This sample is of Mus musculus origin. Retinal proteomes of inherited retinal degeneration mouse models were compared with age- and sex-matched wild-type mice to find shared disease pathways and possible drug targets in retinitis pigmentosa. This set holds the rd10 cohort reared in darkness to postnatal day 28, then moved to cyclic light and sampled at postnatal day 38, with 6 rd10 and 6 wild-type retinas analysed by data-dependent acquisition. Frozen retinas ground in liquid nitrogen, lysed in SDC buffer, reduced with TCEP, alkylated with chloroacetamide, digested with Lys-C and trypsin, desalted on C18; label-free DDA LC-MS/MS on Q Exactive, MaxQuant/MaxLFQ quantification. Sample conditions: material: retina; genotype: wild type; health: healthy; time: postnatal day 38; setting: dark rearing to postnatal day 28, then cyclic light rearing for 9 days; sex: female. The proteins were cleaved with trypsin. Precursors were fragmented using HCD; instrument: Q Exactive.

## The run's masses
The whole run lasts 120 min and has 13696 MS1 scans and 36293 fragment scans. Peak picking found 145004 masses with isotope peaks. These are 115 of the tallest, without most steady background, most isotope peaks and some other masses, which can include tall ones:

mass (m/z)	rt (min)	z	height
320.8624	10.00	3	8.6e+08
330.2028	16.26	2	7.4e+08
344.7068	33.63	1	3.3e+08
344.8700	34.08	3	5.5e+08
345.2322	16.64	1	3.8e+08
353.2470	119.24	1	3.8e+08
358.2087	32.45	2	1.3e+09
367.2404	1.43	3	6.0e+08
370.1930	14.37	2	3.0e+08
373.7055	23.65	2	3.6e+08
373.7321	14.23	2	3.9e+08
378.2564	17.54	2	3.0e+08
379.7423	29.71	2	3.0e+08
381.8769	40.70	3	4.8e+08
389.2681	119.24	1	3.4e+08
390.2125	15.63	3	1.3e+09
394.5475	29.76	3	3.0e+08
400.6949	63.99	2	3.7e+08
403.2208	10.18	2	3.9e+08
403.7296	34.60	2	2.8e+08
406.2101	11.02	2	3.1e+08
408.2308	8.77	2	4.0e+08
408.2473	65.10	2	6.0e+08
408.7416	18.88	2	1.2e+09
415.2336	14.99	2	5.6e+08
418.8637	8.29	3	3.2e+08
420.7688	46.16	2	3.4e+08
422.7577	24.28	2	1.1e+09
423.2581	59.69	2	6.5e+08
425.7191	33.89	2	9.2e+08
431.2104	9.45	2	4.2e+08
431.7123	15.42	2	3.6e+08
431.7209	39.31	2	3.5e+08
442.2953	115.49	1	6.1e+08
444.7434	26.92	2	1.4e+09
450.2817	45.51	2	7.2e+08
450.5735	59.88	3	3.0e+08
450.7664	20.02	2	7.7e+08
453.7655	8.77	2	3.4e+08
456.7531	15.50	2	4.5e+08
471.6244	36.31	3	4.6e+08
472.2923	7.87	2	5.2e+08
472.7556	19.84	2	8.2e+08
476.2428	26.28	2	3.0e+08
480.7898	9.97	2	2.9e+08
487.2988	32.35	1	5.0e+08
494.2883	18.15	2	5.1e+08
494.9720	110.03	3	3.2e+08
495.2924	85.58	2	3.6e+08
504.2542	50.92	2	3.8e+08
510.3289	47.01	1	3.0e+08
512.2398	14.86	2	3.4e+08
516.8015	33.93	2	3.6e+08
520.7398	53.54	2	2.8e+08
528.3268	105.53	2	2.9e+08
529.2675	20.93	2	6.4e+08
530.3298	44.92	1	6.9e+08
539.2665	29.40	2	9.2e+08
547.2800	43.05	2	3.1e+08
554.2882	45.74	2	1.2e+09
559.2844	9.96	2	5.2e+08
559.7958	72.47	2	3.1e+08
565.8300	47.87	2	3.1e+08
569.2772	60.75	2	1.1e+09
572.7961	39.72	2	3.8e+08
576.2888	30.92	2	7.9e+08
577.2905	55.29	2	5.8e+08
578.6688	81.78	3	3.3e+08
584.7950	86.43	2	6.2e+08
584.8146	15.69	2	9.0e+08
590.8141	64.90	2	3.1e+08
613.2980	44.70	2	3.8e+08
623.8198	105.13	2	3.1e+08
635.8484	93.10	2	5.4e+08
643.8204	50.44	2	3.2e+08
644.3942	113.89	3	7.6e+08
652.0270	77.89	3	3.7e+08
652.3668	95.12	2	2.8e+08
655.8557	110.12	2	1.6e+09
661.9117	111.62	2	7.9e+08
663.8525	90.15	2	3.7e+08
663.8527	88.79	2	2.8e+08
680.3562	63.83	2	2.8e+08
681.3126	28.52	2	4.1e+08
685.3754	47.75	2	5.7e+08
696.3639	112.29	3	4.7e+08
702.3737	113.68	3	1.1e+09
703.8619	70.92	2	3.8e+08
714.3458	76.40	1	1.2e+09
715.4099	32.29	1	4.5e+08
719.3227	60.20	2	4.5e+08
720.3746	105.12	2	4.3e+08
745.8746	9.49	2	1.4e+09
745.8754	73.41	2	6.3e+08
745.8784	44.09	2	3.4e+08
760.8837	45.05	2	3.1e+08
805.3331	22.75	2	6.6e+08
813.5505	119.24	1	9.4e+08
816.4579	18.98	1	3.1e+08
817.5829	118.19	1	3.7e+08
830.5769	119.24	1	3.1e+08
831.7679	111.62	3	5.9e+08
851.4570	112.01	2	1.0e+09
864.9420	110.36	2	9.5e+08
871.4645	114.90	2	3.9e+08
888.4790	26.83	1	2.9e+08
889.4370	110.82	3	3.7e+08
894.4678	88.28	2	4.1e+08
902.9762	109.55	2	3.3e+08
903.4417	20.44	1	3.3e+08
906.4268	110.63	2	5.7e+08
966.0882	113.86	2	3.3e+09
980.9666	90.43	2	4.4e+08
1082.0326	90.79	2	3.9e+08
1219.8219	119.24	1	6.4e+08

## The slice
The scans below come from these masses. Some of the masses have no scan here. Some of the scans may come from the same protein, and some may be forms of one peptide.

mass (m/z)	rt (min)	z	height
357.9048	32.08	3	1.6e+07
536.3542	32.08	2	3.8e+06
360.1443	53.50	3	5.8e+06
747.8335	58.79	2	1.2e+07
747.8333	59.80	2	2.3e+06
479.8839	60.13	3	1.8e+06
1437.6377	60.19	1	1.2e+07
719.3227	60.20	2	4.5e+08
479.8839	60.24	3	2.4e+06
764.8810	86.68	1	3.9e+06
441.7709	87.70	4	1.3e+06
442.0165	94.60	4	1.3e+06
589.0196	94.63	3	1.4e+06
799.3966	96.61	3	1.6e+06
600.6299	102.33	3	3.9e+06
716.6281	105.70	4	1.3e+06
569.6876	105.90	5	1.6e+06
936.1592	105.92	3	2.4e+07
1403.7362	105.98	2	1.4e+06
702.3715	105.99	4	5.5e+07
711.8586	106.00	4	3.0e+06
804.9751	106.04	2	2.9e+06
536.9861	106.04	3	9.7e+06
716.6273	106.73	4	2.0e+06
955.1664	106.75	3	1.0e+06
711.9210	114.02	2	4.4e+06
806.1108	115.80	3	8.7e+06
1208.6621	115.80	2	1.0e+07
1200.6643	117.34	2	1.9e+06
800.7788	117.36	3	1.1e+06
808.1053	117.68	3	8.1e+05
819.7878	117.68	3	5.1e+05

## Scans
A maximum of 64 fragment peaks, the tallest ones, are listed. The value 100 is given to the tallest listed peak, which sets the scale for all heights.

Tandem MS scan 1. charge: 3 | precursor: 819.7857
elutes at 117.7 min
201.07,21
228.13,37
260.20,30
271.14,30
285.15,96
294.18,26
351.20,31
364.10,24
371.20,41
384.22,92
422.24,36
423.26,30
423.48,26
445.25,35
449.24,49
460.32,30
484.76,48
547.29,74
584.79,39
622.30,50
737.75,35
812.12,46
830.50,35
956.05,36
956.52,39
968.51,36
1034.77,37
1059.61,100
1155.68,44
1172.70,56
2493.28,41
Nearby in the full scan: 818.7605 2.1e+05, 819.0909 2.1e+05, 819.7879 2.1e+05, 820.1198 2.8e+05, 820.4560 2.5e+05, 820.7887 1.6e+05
Peptide call: (+57.02)-VQVYPPVGAMSVLTQLQESLLK
Certainty: 0.35
Other contenders: anything else (0.65)
Source protein: S-arrestin (Sag, P20443), if the peptide is right
Fragment matches:
- 1059.61: y9
- 285.15: b2
- 384.22: b3
- 547.29: b4
- 1172.70: y10
- 1155.68: y10-NH3
- 228.13: int. QV
- 956.05: y18++
- 968.51: b9
- 422.24: int. PPVGA
- 830.50: y7
- 460.32: y4
- 260.20: y2
- 294.18: int. PPV

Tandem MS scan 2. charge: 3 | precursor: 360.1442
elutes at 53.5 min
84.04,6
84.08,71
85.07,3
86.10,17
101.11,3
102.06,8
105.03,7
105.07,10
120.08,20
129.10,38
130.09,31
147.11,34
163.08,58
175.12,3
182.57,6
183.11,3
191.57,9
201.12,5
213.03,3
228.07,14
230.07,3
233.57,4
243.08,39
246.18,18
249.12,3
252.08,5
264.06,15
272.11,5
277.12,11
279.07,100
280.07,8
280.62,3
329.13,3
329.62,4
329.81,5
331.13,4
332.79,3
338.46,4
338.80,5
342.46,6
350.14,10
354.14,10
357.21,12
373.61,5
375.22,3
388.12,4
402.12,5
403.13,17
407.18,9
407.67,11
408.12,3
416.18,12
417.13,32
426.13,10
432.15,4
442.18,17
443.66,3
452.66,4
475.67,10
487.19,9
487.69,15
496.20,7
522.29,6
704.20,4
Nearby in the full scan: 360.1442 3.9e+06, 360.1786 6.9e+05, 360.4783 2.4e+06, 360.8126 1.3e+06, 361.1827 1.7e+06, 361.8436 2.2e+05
Peptide call: SC(+57.02)GVDFEVK and a calcium ion in place of two protons (+37.947 Da), position not fixed by the fragments
Certainty: 0.90
Other contenders: none in contention
Source protein: S-arrestin (Sag, P20443)
Fragment matches:
- 84.08: K-NH3 immonium
- 129.10: y1-H2O
- 147.11: y1
- 130.09: y1-NH3
- 120.08: F immonium
- 246.18: y2
- 487.69: y8-NH3++
- 416.18: y7++
- 357.21: y3-H2O
- 354.14: precursor-H2O+++
- 407.18: y7-H2O++
- 487.19: y8-H2O++
- 102.06: E immonium
- 496.20: y8++
- 84.04: E-H2O immonium
- 522.29: y4
- 704.20: b6
- 331.13: y8+++
- 329.62: y5-NH3++
- 375.22: y3
- 101.11: K immonium
- 329.13: y5-H2O++

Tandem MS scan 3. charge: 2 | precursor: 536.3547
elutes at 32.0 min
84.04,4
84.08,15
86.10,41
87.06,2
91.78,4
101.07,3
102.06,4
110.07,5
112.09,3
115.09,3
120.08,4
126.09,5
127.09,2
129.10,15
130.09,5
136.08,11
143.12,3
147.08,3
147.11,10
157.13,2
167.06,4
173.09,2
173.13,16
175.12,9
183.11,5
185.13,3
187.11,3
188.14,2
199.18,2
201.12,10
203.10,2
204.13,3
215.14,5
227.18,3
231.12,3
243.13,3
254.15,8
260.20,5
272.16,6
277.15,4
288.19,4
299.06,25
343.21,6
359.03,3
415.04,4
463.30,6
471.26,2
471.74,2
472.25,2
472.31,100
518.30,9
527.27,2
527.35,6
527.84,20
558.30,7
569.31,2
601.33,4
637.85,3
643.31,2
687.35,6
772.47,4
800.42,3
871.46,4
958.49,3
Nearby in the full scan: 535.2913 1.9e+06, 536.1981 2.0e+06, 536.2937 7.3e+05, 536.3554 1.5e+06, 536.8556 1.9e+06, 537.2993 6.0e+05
Peptide call: SSVRLLIRK
Certainty: 0.60
Other contenders: anything else (0.40)
Source protein: S-arrestin (Sag, P20443), if the peptide is right
Fragment matches:
- 86.10: L/I immonium
- 527.84: precursor-NH3++
- 84.08: K-NH3 immonium
- 129.10: y1-H2O
- 147.11: y1
- 463.30: b8++
- 527.35: precursor-H2O++
- 130.09: y1-NH3
- 112.09: R-NH3 immonium
- 147.08: a2

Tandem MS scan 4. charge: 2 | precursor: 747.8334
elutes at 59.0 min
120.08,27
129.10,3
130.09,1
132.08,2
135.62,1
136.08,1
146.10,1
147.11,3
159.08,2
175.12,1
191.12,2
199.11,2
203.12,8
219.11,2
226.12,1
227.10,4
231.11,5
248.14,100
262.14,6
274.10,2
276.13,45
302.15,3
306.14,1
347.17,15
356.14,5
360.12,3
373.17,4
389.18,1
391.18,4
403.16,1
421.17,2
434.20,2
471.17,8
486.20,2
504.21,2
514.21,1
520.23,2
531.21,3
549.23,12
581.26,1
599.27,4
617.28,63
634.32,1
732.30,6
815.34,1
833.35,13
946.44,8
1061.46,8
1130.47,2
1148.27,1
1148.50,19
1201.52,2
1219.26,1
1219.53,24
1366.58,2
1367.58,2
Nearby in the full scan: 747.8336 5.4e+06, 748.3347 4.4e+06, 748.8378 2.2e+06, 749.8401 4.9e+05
Peptide call: (+57.02)-AFASDITDPEEDK
Certainty: 0.70
Other contenders: anything else (0.30)
Source protein: S-arrestin (Sag, P20443), if the peptide is right
Fragment matches:
- 248.14: a2
- 617.28: y5
- 276.13: b2
- 120.08: F immonium
- 1219.53: y11
- 1148.50: y10
- 347.17: b3
- 833.35: y7
- 549.23: b5
- 1061.46: y9
- 471.17: int. DPEE
- 946.44: y8
- 732.30: y6
- 262.14: y2
- 356.14: int. PEE
- 599.27: y5-H2O
- 391.18: y3
- 373.17: y3-H2O
- 227.10: int. PE
- 531.21: b5-H2O
- 129.10: y1-H2O
- 147.11: y1
- 1201.52: y11-H2O
- 191.12: int. FA-CO
- 199.11: int. PE-CO
- 520.23: y4
- 434.20: b4
- 159.08: int. AS
- 421.17: int. FASD
- 219.11: int. FA
- 274.10: int. ASD
- 130.09: y1-NH3
- 815.34: y7-H2O
- 306.14: int. FAS

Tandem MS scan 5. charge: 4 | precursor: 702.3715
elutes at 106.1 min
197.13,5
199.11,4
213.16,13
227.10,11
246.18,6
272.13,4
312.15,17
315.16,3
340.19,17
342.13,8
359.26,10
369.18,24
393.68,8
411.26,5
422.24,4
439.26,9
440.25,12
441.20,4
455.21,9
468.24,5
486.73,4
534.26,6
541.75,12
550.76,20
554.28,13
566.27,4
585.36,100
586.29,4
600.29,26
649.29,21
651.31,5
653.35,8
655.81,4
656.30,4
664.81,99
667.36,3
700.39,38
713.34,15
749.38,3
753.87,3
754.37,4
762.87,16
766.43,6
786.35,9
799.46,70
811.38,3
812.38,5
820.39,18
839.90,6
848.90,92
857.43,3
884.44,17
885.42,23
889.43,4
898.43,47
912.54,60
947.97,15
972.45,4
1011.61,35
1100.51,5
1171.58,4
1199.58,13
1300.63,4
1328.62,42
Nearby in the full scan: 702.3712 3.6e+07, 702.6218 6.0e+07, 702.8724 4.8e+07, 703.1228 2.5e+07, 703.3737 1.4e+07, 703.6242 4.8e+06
Peptide call: RDYVDHVSQVEPVDGVVLVDPELVK
Certainty: 0.99
Other contenders: none in contention
Source protein: S-arrestin (Sag, P20443)
Fragment matches:
- 585.36: y5
- 664.81: b11++
- 848.90: b15++
- 799.46: y7
- 912.54: y8
- 898.43: b16++
- 1328.62: b11
- 700.39: y6
- 1011.61: y9
- 600.29: b10++
- 369.18: int. PVDG
- 885.42: b7
- 649.29: b5
- 550.76: b9++
- 820.39: b14++
- 312.15: int. PVD
- 340.19: int. PEL
- 762.87: b13++
- 713.34: b12++
- 947.97: b17++
- 1199.58: b10
- 213.16: int. VL
- 541.75: b9-H2O++
- 227.10: int. EP
- 359.26: y3
- 439.26: int. PELV
- 786.35: b6
- 455.21: int. DPEL
- 393.68: b6++
- 342.13: int. DPE
- 839.90: b15-H2O++
- 534.26: b4
- 246.18: y2
- 1100.51: b9
- 468.24: int. PVDGV
- 197.13: int. PV
- 656.30: b11-NH3++
- 486.73: b8++
- 972.45: b8
- 1171.58: a10
- 754.37: b13-H2O++ isotope
- 1300.63: a11
- 889.43: b16-H2O++
- 199.11: int. EP-CO
- 441.20: int. EPVD
- 566.27: b15+++
- 655.81: b11-H2O++
- 857.43: a7
- 753.87: b13-H2O++
- 811.38: b14-H2O++
- 315.16: int. VSQ

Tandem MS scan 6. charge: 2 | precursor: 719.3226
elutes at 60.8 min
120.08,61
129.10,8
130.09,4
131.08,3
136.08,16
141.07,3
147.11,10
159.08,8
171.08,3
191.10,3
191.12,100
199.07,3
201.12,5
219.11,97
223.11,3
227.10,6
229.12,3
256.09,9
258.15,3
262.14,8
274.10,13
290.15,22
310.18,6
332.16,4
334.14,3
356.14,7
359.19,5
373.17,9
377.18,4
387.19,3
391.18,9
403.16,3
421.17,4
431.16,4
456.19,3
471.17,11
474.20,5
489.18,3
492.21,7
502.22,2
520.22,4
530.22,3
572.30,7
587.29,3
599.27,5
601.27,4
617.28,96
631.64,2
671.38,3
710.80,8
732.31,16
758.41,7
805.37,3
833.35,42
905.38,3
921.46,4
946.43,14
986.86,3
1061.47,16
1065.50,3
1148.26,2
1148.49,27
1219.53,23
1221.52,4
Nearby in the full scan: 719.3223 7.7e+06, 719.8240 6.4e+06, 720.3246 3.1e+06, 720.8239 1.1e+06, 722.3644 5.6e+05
Peptide call: AFASDITDPEEDK
Certainty: 0.99
Other contenders: none in contention
Source protein: S-arrestin (Sag, P20443)
Fragment matches:
- 191.12: a2
- 219.11: b2
- 617.28: y5
- 120.08: F immonium
- 833.35: y7
- 1148.49: y10
- 1219.53: y11
- 290.15: b3
- 1061.47: y9
- 732.31: y6
- 946.43: y8
- 274.10: int. ASD
- 471.17: int. DPEE
- 147.11: y1
- 256.09: int. ASD-H2O
- 391.18: y3
- 373.17: y3-H2O
- 710.80: precursor-NH3++
- 129.10: y1-H2O
- 159.08: int. AS
- 262.14: y2
- 356.14: int. PEE
- 492.21: b5
- 227.10: int. PE
- 474.20: b5-H2O
- 599.27: y5-H2O
- 201.12: int. DI-CO
- 421.17: int. FASD
- 601.27: y11-H2O++
- 520.22: y4
- 377.18: b4
- 130.09: y1-NH3
- 141.07: int. AS-H2O
- 387.19: int. ASDI
- 131.08: int. AS-CO
- 587.29: b6-H2O
- 229.12: int. DI
- 502.22: y4-H2O

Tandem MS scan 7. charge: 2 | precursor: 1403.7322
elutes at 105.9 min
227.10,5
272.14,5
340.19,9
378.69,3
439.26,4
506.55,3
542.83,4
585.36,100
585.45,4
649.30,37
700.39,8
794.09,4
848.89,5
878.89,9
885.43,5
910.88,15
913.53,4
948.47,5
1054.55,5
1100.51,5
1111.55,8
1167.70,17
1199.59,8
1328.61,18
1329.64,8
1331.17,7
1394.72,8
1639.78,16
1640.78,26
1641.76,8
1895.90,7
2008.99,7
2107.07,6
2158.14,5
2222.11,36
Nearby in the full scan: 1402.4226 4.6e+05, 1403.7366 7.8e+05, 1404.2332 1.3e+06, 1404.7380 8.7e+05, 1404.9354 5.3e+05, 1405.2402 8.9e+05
Same neutral mass as scan 5, at another charge and at about the same time. Shared peaks include scan 5's b5, b7, b9, b10, b11, b15++, y5 and y6.
Peptide call: RDYVDHVSQVEPVDGVVLVDPELVK
Certainty: 0.90
Other contenders: none in contention
Source protein: S-arrestin (Sag, P20443)
Fragment matches:
- 585.36: y5
- 649.30: b5
- 2222.11: b20
- 1640.78: b14 isotope
- 1328.61: b11
- 1167.70: y11
- 1639.78: b14
- 340.19: int. PEL
- 1111.55: b20++
- 1199.59: b10
- 700.39: y6
- 1394.72: precursor-H2O++
- 2107.07: b19
- 885.43: b7
- 2158.14: y20
- 1100.51: b9
- 272.14: b2
- 227.10: int. EP
- 848.89: b15++
- 439.26: int. PELV

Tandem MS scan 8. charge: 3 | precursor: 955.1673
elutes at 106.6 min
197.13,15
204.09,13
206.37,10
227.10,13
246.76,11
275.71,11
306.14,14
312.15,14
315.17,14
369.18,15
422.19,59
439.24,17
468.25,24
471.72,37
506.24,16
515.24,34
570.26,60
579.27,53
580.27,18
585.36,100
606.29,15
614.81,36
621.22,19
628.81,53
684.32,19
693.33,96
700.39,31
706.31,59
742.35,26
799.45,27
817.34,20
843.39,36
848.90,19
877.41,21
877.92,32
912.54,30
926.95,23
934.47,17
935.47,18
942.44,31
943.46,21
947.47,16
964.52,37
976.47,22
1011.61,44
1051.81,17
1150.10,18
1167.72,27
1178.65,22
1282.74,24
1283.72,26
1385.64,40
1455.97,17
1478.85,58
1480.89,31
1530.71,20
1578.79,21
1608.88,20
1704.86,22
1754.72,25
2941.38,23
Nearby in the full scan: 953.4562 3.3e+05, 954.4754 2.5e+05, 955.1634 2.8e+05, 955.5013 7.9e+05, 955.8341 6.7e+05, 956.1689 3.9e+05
Peptide call: (+57.02)-RDYVDHVSQVEPVDGVVLVDPELVK
Certainty: 0.30
Other contenders: RDYVD(+57.02)HVSQVEPVDGVVLVDPELVK (0.15); RD(+57.02)YVDHVSQVEPVDGVVLVDPELVK (0.15); anything else (0.40)
Localization is not certain.
Source protein: S-arrestin (Sag, P20443), if the peptide is right
Fragment matches under the best match:
- 585.36: y5
- 693.33: b11++
- 570.26: b9-H2O++
- 422.19: b6++
- 706.31: b5
- 1478.85: y14
- 579.27: b9++
- 628.81: b10++
- 1011.61: y9
- 1385.64: b11
- 471.72: b7++
- 843.39: b6
- 515.24: b8++
- 877.92: b15++ isotope
- 942.44: b7
- 700.39: y6
- 912.54: y8
- 799.45: y7
- 1167.72: y11
- 468.25: int. PVDGV
- 1282.74: y12
- 926.95: b16++
- 976.47: b17++
- 877.41: b15++
- 848.90: b14++
- 684.32: b11-H2O++
- 506.24: b8-H2O++
- 369.18: int. PVDG
- 197.13: int. PV
- 315.17: int. VSQ
- 312.15: int. PVD
- 227.10: int. EP

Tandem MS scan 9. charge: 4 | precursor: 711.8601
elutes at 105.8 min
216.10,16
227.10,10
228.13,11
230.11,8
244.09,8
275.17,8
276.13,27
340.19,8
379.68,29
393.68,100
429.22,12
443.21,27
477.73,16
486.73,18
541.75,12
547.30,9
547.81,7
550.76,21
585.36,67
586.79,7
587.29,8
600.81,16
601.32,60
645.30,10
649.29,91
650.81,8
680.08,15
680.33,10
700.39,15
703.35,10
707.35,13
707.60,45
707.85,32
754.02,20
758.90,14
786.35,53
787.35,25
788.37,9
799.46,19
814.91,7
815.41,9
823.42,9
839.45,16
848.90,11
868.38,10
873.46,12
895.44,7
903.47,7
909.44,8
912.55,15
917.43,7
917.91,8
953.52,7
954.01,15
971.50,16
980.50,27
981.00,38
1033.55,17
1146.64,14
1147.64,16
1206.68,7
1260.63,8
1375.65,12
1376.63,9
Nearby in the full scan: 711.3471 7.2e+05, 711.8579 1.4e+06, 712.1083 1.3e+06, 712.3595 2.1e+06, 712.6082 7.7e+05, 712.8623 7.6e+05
Peptide call: RDYVDHVSQVEPVDGVVLVDPELVK, carrying a potassium ion in place of a proton (+37.956 Da) at an undetermined site
Certainty: 0.40
Other contenders: anything else (0.60)
Source protein: S-arrestin (Sag, P20443), if the peptide is right
Fragment matches:
- 393.68: b6++
- 649.29: b5
- 585.36: y5
- 786.35: b6
- 707.60: precursor-NH3++++
- 981.00: y18++ isotope
- 707.85: precursor-NH3++++ isotope
- 443.21: b7++
- 980.50: y18++
- 550.76: b9++
- 754.02: b20+++
- 799.46: y7
- 486.73: b8++
- 971.50: y18-H2O++
- 216.10: int. SQ
- 477.73: b8-H2O++
- 912.55: y8
- 700.39: y6
- 758.90: y14++
- 707.35: precursor-H2O++++
- 541.75: b9-H2O++
- 228.13: int. QV
- 868.38: b7-NH3
- 227.10: int. EP
- 815.41: y15-NH3++ isotope
- 823.42: y15++
- 340.19: int. PEL
- 814.91: y15-NH3++

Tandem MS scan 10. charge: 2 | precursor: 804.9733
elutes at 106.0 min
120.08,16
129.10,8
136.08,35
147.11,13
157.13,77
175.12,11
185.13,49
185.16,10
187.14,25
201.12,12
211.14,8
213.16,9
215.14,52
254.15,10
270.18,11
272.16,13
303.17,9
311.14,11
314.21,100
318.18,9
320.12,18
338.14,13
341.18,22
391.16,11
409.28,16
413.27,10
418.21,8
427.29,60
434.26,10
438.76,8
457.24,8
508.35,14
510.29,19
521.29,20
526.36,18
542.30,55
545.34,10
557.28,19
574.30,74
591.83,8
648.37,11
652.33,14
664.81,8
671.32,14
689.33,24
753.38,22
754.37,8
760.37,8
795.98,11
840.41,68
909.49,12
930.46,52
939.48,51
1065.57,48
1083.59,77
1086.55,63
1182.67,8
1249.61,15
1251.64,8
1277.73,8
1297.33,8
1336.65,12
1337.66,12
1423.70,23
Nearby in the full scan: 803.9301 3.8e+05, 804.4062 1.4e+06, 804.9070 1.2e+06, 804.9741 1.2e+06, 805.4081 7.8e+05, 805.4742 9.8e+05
Peptide call: TLVLVPLLAN(+0.98)NRER
Certainty: 0.90
Other contenders: none in contention
Source protein: S-arrestin (Sag, P20443)
Fragment matches:
- 314.21: b3
- 1083.59: y9
- 157.13: int. LA-CO
- 574.30: y4
- 427.29: b4
- 542.30: y9++
- 215.14: b2
- 185.13: int. LA
- 1065.57: y9-H2O
- 187.14: a2
- 689.33: y5
- 510.29: int. PLLAN(+0.98)
- 557.28: y4-NH3
- 526.36: b5
- 409.28: b4-H2O
- 671.32: y5-H2O
- 508.35: b5-H2O
- 648.37: y11++
- 175.12: y1
- 185.16: int. LV-CO
- 213.16: int. LV
- 760.37: y6
- 211.14: int. PL
- 1277.73: y11-H2O
- 591.83: y10++

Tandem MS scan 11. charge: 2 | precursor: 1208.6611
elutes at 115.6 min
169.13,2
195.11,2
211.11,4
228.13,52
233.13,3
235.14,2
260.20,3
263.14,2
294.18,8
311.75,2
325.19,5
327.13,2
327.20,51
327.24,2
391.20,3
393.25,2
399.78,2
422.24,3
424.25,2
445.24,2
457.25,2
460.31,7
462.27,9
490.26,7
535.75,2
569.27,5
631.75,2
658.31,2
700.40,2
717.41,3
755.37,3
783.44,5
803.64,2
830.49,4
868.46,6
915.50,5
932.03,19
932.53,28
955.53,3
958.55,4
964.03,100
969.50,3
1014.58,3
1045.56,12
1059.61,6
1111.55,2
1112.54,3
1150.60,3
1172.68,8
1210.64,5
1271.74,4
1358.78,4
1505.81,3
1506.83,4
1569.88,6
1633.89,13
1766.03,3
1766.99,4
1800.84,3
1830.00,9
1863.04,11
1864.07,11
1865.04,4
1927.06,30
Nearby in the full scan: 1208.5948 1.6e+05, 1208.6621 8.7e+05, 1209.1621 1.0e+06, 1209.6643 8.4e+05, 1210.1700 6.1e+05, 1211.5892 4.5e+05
Peptide call: VQVYPPVGAM(+15.99)SVLTQLQESLLK
Certainty: 0.99
Other contenders: none in contention
Source protein: S-arrestin (Sag, P20443)
Fragment matches:
- 964.03: y18++
- 228.13: b2
- 327.20: b3
- 1927.06: y18
- 932.53: y18-CH4SO++ isotope
- 932.03: y18-CH4SO++
- 1633.89: y15
- 1045.56: y19++
- 1830.00: y17
- 462.27: a4
- 1172.68: y10
- 294.18: int. PPV
- 490.26: b4
- 460.31: y4
- 1569.88: y15-CH4SO
- 1059.61: y9
- 325.19: int. PVGA
- 783.44: b7
- 915.50: y17++
- 958.55: y8
- 830.49: y7
- 1271.74: y11
- 211.11: b2-NH3
- 1358.78: y12
- 1506.83: y13 isotope
- 422.24: int. PPVGA
- 260.20: y2
- 391.20: int. QVY
- 955.53: y18-NH3++
- 1150.60: y21-NH3++
- 717.41: y6
- 1505.81: y13
- 263.14: int. VY
- 235.14: int. VY-CO
- 195.11: int. PP

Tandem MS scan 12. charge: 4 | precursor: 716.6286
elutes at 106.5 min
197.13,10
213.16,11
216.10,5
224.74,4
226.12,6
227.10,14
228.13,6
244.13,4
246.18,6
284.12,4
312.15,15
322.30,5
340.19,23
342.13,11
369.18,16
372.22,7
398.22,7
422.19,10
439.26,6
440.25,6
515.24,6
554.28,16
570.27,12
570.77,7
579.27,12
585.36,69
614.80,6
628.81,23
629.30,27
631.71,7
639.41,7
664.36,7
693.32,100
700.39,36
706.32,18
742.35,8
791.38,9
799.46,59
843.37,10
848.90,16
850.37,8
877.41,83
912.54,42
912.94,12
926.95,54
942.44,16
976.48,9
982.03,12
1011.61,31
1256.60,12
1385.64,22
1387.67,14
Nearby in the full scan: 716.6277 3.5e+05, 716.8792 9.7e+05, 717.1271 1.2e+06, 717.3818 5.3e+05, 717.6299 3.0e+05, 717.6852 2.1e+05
Peptide call: RDYVD(+57.02)HVSQVEPVDGVVLVDPELVK
Certainty: 0.20
Other contenders: RD(+57.02)YVDHVSQVEPVDGVVLVDPELVK (0.20); (+57.02)-RDYVDHVSQVEPVDGVVLVDPELVK (0.15); anything else (0.45)
Localization is not certain.
Source protein: S-arrestin (Sag, P20443), if the peptide is right
Fragment matches under the best match:
- 693.32: b11++
- 877.41: b15++
- 585.36: y5
- 799.46: y7
- 926.95: b16++
- 912.54: y8
- 700.39: y6
- 1011.61: y9
- 628.81: b10++
- 340.19: int. PEL
- 1385.64: b11
- 706.32: b5
- 848.90: b14++
- 369.18: int. PVDG
- 942.44: b7
- 312.15: int. PVD
- 227.10: int. EP
- 1256.60: b10
- 579.27: b9++
- 570.27: b9-H2O++
- 213.16: int. VL
- 843.37: b6
- 422.19: b6++
- 197.13: int. PV
- 791.38: b13++
- 976.48: b17++
- 515.24: b8++
- 246.18: y2
- 439.26: int. PELV
- 228.13: int. QV

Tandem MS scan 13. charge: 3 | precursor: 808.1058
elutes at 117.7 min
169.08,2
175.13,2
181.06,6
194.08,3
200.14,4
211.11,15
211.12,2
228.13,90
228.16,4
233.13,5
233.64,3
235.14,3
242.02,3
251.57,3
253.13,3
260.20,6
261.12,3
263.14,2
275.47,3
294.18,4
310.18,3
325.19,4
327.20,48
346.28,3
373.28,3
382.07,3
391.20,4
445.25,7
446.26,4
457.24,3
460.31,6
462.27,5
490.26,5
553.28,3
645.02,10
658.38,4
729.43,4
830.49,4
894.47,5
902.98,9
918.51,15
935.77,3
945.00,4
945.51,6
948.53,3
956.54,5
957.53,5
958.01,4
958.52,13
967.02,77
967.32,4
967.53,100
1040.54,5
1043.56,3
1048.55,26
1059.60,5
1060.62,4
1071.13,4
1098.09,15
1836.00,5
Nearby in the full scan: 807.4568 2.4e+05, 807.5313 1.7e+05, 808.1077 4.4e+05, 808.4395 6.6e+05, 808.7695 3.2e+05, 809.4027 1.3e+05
Peptide call: unidentified

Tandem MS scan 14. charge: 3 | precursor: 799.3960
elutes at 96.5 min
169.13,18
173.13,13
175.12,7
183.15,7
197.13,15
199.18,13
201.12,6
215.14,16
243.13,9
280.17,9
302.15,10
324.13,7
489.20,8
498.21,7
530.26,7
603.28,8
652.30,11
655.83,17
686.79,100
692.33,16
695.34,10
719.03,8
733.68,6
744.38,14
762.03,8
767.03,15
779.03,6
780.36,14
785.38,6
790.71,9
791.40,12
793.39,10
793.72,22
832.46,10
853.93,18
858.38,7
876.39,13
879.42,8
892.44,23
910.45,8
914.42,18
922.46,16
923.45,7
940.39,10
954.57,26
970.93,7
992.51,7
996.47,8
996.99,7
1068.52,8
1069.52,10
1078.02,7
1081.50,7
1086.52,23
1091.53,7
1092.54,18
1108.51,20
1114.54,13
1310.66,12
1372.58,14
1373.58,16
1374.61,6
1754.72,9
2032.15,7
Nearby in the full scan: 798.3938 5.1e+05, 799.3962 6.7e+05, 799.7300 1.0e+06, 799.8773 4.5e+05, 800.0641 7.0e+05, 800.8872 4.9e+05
Peptide call: no reliable match

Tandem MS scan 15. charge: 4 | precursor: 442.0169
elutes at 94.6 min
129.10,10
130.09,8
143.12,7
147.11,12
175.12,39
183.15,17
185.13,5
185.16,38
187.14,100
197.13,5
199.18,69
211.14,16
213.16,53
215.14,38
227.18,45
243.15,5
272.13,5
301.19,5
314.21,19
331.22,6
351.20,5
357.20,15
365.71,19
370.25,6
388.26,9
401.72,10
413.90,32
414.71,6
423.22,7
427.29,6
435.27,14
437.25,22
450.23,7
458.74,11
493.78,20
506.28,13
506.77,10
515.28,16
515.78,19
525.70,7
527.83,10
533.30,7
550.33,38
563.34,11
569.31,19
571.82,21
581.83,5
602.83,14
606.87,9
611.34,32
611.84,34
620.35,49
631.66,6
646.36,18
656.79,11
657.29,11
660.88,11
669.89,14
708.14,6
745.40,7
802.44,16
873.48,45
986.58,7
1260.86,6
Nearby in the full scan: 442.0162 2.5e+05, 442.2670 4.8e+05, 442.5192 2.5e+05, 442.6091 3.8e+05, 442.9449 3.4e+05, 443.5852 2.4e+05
Against scan 10, the neutral mass is about 156.11 Da heavier. The peaks in common include that scan's b2, b3, b4 and y1. Shifted by that mass, divided by the ion's charge: that scan's y9++ to 620.35 (y10++ here), y10++ to 669.89 (y11++ here).
Peptide call: TLVLVPLLAN(+0.98)NRERR
Certainty: 0.95
Other contenders: none in contention
Source protein: S-arrestin (Sag, P20443)
Fragment matches:
- 187.14: a2
- 199.18: int. LL-CO
- 213.16: int. LV
- 620.35: y10++
- 227.18: int. LL
- 175.12: y1
- 185.16: int. LV-CO
- 215.14: b2
- 611.84: y10-NH3++
- 611.34: y10-H2O++
- 413.90: y10+++
- 571.82: y9++
- 314.21: b3
- 365.71: y5++
- 515.78: y8++ isotope
- 183.15: int. PL-CO
- 515.28: y8++
- 211.14: int. PL
- 357.20: y5-NH3++
- 669.89: y11++
- 506.28: y8-H2O++
- 458.74: y7++
- 660.88: y11-H2O++
- 506.77: y8-NH3++
- 423.22: y6++
- 450.23: y7-NH3++
- 331.22: y2
- 427.29: b4
- 197.13: b2-H2O
- 185.13: int. LA

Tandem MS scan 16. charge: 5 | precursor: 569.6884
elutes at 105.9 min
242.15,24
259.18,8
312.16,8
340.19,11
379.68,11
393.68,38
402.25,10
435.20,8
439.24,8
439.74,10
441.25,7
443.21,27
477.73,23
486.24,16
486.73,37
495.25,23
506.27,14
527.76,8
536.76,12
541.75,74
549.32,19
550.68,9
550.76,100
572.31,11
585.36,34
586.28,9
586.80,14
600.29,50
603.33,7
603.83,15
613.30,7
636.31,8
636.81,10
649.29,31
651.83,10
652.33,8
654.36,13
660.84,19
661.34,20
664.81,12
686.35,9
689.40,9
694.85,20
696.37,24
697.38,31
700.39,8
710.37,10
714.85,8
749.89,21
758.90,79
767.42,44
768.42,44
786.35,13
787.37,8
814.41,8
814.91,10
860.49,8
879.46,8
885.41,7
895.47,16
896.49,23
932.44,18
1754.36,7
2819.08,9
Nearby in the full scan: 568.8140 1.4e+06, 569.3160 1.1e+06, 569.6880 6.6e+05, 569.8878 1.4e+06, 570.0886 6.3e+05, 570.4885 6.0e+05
Relative to scan 5, this peptide measures about 37.95 Da heavier. Recurring here: scan 5's b6++, b7, b8++, b9++, b10++, b11++, y5 and y6.
Peptide call: RDYVDHVSQVEPVDGVVLVDPELVK + a calcium ion in place of two protons (+37.947 Da) (site open)
Certainty: 0.90
Other contenders: none in contention
Source protein: S-arrestin (Sag, P20443)
Fragment matches:
- 550.76: b9++
- 758.90: y14++
- 541.75: b9-H2O++
- 600.29: b10++
- 393.68: b6++
- 486.73: b8++
- 585.36: y5
- 649.29: b5
- 443.21: b7++
- 477.73: b8-H2O++
- 749.89: y14-H2O++
- 661.34: y12++ isotope
- 660.84: y12++
- 786.35: b6
- 664.81: b11++
- 340.19: int. PEL
- 814.91: y15-NH3++
- 710.37: y13++
- 651.83: y12-H2O++
- 700.39: y6
- 814.41: y15-H2O++
- 312.16: int. VDP
- 435.20: b3
- 652.33: y12-NH3++
- 885.41: b7

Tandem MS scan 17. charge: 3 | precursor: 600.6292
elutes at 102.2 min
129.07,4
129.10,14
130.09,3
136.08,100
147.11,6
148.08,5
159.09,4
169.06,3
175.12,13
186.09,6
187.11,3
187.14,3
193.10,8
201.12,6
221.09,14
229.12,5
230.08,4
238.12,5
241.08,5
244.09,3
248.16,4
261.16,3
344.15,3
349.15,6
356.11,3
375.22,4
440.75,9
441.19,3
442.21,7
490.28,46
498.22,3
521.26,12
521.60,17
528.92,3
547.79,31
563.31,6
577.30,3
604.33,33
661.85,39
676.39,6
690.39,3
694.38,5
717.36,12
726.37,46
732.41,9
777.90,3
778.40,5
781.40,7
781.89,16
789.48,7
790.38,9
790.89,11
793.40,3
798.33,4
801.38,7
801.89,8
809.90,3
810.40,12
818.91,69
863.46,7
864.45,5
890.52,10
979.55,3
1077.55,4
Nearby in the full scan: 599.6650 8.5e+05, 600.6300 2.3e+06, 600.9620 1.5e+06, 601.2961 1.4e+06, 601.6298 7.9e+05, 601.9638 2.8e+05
Peptide call: YGQEDIDVMGLTFRR
Certainty: 0.99
Other contenders: none in contention
Source protein: S-arrestin (Sag, P20443)
Fragment matches:
- 136.08: Y immonium
- 818.91: y14++
- 490.28: y8++
- 726.37: y12++
- 661.85: y11++
- 604.33: y10++
- 547.79: y9++
- 781.89: y13-NH3++
- 221.09: b2
- 175.12: y1
- 810.40: y14-NH3++
- 717.36: y12-H2O++
- 732.41: y6-NH3
- 440.75: y7++
- 193.10: a2
- 863.46: y7-NH3
- 781.40: y13-H2O++
- 349.15: b3
- 186.09: int. GQ
- 201.12: int. DI-CO
- 229.12: int. DI
- 375.22: y6++
- 1077.55: y9-NH3
- 344.15: int. DID
- 979.55: y8
- 809.90: y14-H2O++

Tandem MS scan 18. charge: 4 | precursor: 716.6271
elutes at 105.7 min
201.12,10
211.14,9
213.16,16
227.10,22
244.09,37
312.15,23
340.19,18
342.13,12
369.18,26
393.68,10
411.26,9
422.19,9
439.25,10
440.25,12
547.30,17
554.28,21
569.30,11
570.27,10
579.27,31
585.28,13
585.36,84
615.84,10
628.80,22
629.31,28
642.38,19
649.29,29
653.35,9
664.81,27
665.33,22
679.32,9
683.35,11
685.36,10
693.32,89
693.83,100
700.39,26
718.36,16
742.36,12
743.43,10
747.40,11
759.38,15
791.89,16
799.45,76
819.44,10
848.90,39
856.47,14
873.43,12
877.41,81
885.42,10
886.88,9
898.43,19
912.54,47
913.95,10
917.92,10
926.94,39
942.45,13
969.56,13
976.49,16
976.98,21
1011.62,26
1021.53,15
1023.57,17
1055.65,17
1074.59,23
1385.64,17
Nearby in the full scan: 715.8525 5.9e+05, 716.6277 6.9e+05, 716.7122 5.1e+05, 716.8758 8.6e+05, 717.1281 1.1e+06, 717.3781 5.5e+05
Compared with scan 5, this peptide measures about 57.02 Da heavier. The peaks in common include scan 5's b5, y5, y6, y7, y8 and y9. Shifted by that mass, divided by the ion's charge: scan 5's b6++ to 422.19, b7 to 942.45, b9++ to 579.27, b10++ to 628.80, b11 to 1385.64.
Peptide call: RDYVDH(+57.02)VSQVEPVDGVVLVDPELVK
Certainty: 0.65
Other contenders: anything else (0.35)
Source protein: S-arrestin (Sag, P20443), if the peptide is right
Fragment matches:
- 693.83: b11++ isotope
- 693.32: b11++
- 585.36: y5
- 877.41: b15++
- 799.45: y7
- 912.54: y8
- 926.94: b16++
- 848.90: b14++
- 579.27: b9++
- 649.29: b5
- 629.31: b10++ isotope
- 1011.62: y9
- 369.18: int. PVDG
- 700.39: y6
- 312.15: int. PVD
- 628.80: b10++
- 227.10: int. EP
- 976.98: b17++ isotope
- 340.19: int. PEL
- 1385.64: b11
- 976.49: b17++
- 213.16: int. VL
- 585.28: b15+++
- 942.45: b7
- 342.13: int. DPE
- 873.43: b23+++
- 683.35: y6-NH3
- 570.27: b9-H2O++
- 422.19: b6++

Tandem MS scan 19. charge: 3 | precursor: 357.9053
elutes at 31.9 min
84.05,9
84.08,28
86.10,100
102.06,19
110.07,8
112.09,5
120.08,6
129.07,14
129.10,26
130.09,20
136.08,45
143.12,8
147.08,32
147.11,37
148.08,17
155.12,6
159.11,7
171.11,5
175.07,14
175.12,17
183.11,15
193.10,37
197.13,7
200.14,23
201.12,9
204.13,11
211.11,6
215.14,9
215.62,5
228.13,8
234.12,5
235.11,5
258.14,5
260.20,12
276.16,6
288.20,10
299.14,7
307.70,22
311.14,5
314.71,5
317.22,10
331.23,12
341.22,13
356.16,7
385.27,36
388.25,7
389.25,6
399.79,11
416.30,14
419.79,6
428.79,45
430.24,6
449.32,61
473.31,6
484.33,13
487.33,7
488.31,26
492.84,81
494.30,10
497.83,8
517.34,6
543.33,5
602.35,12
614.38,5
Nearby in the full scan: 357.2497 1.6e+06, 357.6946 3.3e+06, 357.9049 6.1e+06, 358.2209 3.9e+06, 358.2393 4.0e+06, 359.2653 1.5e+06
Peptide call: SSVRLLIRK
Certainty: 0.99
Other contenders: none in contention
Source protein: S-arrestin (Sag, P20443)
Fragment matches:
- 86.10: L/I immonium
- 492.84: y8++
- 449.32: y7++
- 147.11: y1
- 147.08: a2
- 84.08: K-NH3 immonium
- 129.10: y1-H2O
- 200.14: y3-NH3++
- 130.09: y1-NH3
- 416.30: y3
- 175.07: b2
- 484.33: y8-NH3++
- 399.79: y6++
- 430.24: b4
- 112.09: R-NH3 immonium
- 543.33: b5
- 215.62: b4++

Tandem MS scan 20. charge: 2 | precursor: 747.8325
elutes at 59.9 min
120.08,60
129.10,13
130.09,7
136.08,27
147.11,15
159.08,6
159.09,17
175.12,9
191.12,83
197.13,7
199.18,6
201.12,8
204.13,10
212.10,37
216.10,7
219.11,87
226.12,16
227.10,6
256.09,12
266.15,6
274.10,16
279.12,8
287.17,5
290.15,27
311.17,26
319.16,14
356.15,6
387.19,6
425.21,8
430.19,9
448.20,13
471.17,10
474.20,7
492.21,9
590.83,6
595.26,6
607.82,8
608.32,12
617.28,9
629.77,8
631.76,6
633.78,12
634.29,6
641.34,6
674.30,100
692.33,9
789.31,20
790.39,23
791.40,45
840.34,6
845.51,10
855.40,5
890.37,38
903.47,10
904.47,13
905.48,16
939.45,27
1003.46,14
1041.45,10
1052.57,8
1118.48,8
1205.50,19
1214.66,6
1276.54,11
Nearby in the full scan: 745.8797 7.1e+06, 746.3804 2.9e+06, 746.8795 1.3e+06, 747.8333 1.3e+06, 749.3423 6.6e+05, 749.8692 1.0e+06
Against scan 6, this peptide measures about 57.02 Da heavier. Recurring here: scan 6's b2, b3, b5 and y1. Moved by the same mass: that scan's y2 to 319.16, y3 to 448.20, y5 to 674.30, y7 to 890.37, y8 to 1003.46.
Peptide call: AFASDITDPEED(+57.02)K
Certainty: 0.70
Other contenders: anything else (0.30)
Source protein: S-arrestin (Sag, P20443), if the peptide is right
Fragment matches:
- 674.30: y5
- 219.11: b2
- 191.12: a2
- 120.08: F immonium
- 890.37: y7
- 290.15: b3
- 1205.50: y10
- 274.10: int. ASD
- 147.11: y1
- 1003.46: y8
- 319.16: y2
- 448.20: y3
- 129.10: y1-H2O
- 256.09: int. ASD-H2O
- 1276.54: y11
- 430.19: y3-H2O
- 492.21: b5
- 1118.48: y9
- 629.77: y11-H2O++
- 130.09: y1-NH3
- 474.20: b5-H2O
- 159.08: int. AS
- 227.10: int. PE
- 356.15: int. PEE
- 387.19: int. ASDI

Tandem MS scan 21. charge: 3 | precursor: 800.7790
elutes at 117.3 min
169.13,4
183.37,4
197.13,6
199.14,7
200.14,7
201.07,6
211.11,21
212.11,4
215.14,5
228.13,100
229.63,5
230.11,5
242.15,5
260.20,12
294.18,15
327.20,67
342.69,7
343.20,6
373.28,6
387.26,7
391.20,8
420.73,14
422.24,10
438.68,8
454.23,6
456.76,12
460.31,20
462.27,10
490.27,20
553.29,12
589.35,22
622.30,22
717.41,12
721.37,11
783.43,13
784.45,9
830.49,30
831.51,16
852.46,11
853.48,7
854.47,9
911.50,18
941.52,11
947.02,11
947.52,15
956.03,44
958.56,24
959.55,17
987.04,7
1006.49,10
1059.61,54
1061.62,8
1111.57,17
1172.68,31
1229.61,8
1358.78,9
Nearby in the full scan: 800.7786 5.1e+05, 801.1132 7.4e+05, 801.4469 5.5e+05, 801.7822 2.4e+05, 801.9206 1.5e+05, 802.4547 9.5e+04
Relative to scan 11, the neutral mass is about 15.99 Da lighter. The peaks in common include that scan's y2, y4, y6, y7, y8, y9, y10 and y12. Shifted by that mass, divided by the ion's charge: scan 11's y18++ to 956.03.
Peptide call: VQVYPPVGAMSVLTQLQESLLK
Certainty: 0.99
Other contenders: none in contention
Source protein: S-arrestin (Sag, P20443)
Fragment matches:
- 228.13: b2
- 327.20: b3
- 1059.61: y9
- 956.03: y18++
- 1172.68: y10
- 830.49: y7
- 958.56: y8
- 589.35: y5
- 211.11: b2-NH3
- 460.31: y4
- 490.27: b4
- 911.50: b9
- 1111.57: b11-H2O
- 947.52: y18-NH3++
- 294.18: int. PPV
- 783.43: b7
- 717.41: y6
- 260.20: y2
- 941.52: y8-NH3
- 947.02: y18-H2O++
- 422.24: int. PPVGA
- 1358.78: y12
- 391.20: int. QVY
- 200.14: a2
- 373.28: y3
- 343.20: int. LTQ
- 197.13: int. PV
- 242.15: int. QL
- 230.11: int. TQ
- 215.14: int. LT
- 169.13: int. PV-CO
- 212.11: b2-NH3 isotope

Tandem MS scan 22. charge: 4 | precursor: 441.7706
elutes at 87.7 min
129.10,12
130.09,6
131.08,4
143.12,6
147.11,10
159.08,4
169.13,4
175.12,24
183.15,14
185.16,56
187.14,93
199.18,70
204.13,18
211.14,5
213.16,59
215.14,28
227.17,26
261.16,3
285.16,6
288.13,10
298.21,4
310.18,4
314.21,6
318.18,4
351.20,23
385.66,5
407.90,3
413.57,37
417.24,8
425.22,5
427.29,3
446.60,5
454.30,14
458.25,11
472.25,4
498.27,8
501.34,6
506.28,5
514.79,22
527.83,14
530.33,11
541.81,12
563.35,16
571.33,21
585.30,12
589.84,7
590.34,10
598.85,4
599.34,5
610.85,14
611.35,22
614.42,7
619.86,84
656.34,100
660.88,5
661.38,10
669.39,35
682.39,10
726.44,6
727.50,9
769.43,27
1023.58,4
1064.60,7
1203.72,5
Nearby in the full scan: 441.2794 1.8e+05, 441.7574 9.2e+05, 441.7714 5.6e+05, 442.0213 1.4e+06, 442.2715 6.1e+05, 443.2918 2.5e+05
Against scan 15, the neutral mass is about 0.99 Da lighter. The peaks in common include that scan's b2, b3, b4 and y1. Shifted by that mass, divided by the ion's charge: that scan's y7++ to 458.25, y8++ to 514.79, y9++ to 571.33, y10++ to 619.86, y10+++ to 413.57.
Peptide call: TLVLVPLLANNRERR
Certainty: 0.99
Other contenders: none in contention
Source protein: S-arrestin (Sag, P20443)
Fragment matches:
- 187.14: a2
- 619.86: y10++
- 413.57: y10+++
- 669.39: y11++
- 215.14: b2
- 175.12: y1
- 611.35: y10-NH3++
- 514.79: y8++
- 571.33: y9++
- 610.85: y10-H2O++
- 458.25: y7++
- 314.21: b3
- 660.88: y11-NH3++
- 506.28: y8-NH3++
- 446.60: y11+++
- 298.21: int. LLA
- 427.29: b4

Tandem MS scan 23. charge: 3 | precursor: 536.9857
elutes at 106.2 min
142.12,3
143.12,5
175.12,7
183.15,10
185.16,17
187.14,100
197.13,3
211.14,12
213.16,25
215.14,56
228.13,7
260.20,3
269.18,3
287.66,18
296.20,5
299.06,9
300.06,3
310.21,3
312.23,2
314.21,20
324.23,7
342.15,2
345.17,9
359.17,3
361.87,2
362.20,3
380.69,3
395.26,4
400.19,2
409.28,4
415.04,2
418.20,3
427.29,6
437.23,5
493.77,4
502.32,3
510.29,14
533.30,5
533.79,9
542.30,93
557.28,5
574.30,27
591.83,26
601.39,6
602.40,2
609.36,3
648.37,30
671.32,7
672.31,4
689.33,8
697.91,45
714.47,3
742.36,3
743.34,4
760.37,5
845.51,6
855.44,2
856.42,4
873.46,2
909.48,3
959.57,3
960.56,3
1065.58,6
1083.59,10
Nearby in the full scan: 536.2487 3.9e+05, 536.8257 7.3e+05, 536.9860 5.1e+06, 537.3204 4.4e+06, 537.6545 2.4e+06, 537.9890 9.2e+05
Same neutral mass as scan 10, at another charge and at about the same time. Shared peaks include scan 10's y1, y4, y5, y6, y9, y9++, y10++ and y11++.
Peptide call: TLVLVPLLAN(+0.98)NRER
Certainty: 0.99
Other contenders: none in contention
Source protein: S-arrestin (Sag, P20443)
Fragment matches:
- 187.14: a2
- 542.30: y9++
- 215.14: b2
- 697.91: y12++
- 648.37: y11++
- 574.30: y4
- 591.83: y10++
- 213.16: int. LV
- 314.21: b3
- 287.66: y4++
- 185.16: int. LV-CO
- 510.29: int. PLLAN(+0.98)
- 211.14: int. PL
- 183.15: int. PL-CO
- 1083.59: y9
- 345.17: y5++
- 533.79: y9-NH3++
- 689.33: y5
- 324.23: int. PLL
- 175.12: y1
- 671.32: y5-H2O
- 1065.58: y9-H2O
- 427.29: b4
- 437.23: y7++
- 557.28: y4-NH3
- 760.37: y6
- 296.20: b3-H2O
- 533.30: y9-H2O++
- 395.26: int. PLLA
- 409.28: b4-H2O
- 743.34: y6-NH3
- 493.77: y8++
- 856.42: y7-NH3
- 380.69: y6++
- 310.21: int. LVP
- 742.36: y6-H2O
- 197.13: b2-H2O
- 400.19: int. NRE
- 312.23: int. VLV
- 855.44: y7-H2O

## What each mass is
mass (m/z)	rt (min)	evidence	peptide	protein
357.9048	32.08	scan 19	SSVRLLIRK	Sag
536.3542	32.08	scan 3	SSVRLLIRK (uncertain)	Sag, if the peptide is right
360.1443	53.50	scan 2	SC(+57.02)GVDFEVK, carrying a calcium ion in place of two protons (+37.947 Da) at an undetermined site	Sag
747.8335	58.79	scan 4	(+57.02)-AFASDITDPEEDK (uncertain)	Sag, if the peptide is right
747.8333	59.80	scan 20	AFASDITDPEED(+57.02)K (uncertain)	Sag, if the peptide is right
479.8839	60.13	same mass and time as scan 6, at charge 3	AFASDITDPEEDK	Sag
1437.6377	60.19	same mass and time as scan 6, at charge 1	AFASDITDPEEDK	Sag
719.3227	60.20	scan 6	AFASDITDPEEDK	Sag
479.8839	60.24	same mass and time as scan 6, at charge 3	AFASDITDPEEDK	Sag
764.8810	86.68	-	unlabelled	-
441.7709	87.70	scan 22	TLVLVPLLANNRERR	Sag
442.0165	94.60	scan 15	TLVLVPLLAN(+0.98)NRERR	Sag
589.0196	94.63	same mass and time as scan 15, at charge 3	TLVLVPLLAN(+0.98)NRERR	Sag
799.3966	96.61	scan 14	unlabelled	-
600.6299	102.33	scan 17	YGQEDIDVMGLTFRR	Sag
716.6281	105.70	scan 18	RDYVDH(+57.02)VSQVEPVDGVVLVDPELVK (uncertain)	Sag, if the peptide is right
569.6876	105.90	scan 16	RDYVDHVSQVEPVDGVVLVDPELVK with a calcium ion in place of two protons (+37.947 Da); the site is not settled	Sag
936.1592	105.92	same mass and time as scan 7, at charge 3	RDYVDHVSQVEPVDGVVLVDPELVK	Sag
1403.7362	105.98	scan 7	RDYVDHVSQVEPVDGVVLVDPELVK	Sag
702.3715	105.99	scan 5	RDYVDHVSQVEPVDGVVLVDPELVK	Sag
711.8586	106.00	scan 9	RDYVDHVSQVEPVDGVVLVDPELVK with a potassium ion in place of a proton (+37.956 Da) (unlocalised) (only a guess)	Sag, if the peptide is right
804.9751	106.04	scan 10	TLVLVPLLAN(+0.98)NRER	Sag
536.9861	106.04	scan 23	TLVLVPLLAN(+0.98)NRER	Sag
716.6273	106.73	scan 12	RDYVD(+57.02)HVSQVEPVDGVVLVDPELVK (only a guess)	Sag, if the peptide is right
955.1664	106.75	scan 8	(+57.02)-RDYVDHVSQVEPVDGVVLVDPELVK (only a guess)	Sag, if the peptide is right
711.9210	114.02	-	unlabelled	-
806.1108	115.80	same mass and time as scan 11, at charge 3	VQVYPPVGAM(+15.99)SVLTQLQESLLK	Sag
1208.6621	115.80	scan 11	VQVYPPVGAM(+15.99)SVLTQLQESLLK	Sag
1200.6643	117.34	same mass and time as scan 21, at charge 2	VQVYPPVGAMSVLTQLQESLLK	Sag
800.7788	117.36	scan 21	VQVYPPVGAMSVLTQLQESLLK	Sag
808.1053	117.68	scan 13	unlabelled	-
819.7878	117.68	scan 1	(+57.02)-VQVYPPVGAMSVLTQLQESLLK (only a guess)	Sag, if the peptide is right

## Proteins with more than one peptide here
- Scans 2, 5, 6, 7, 10, 11, 15, 16, 17, 19, 21, 22 and 23: 8 peptides of S-arrestin (Sag, P20443). These scans cover residues 30-54, 68-82, 89-110, 143-164, 169-177 and 278-292 of its 403 residues. Scans 1, 3, 4, 8, 9, 12, 18 and 20 may belong here too.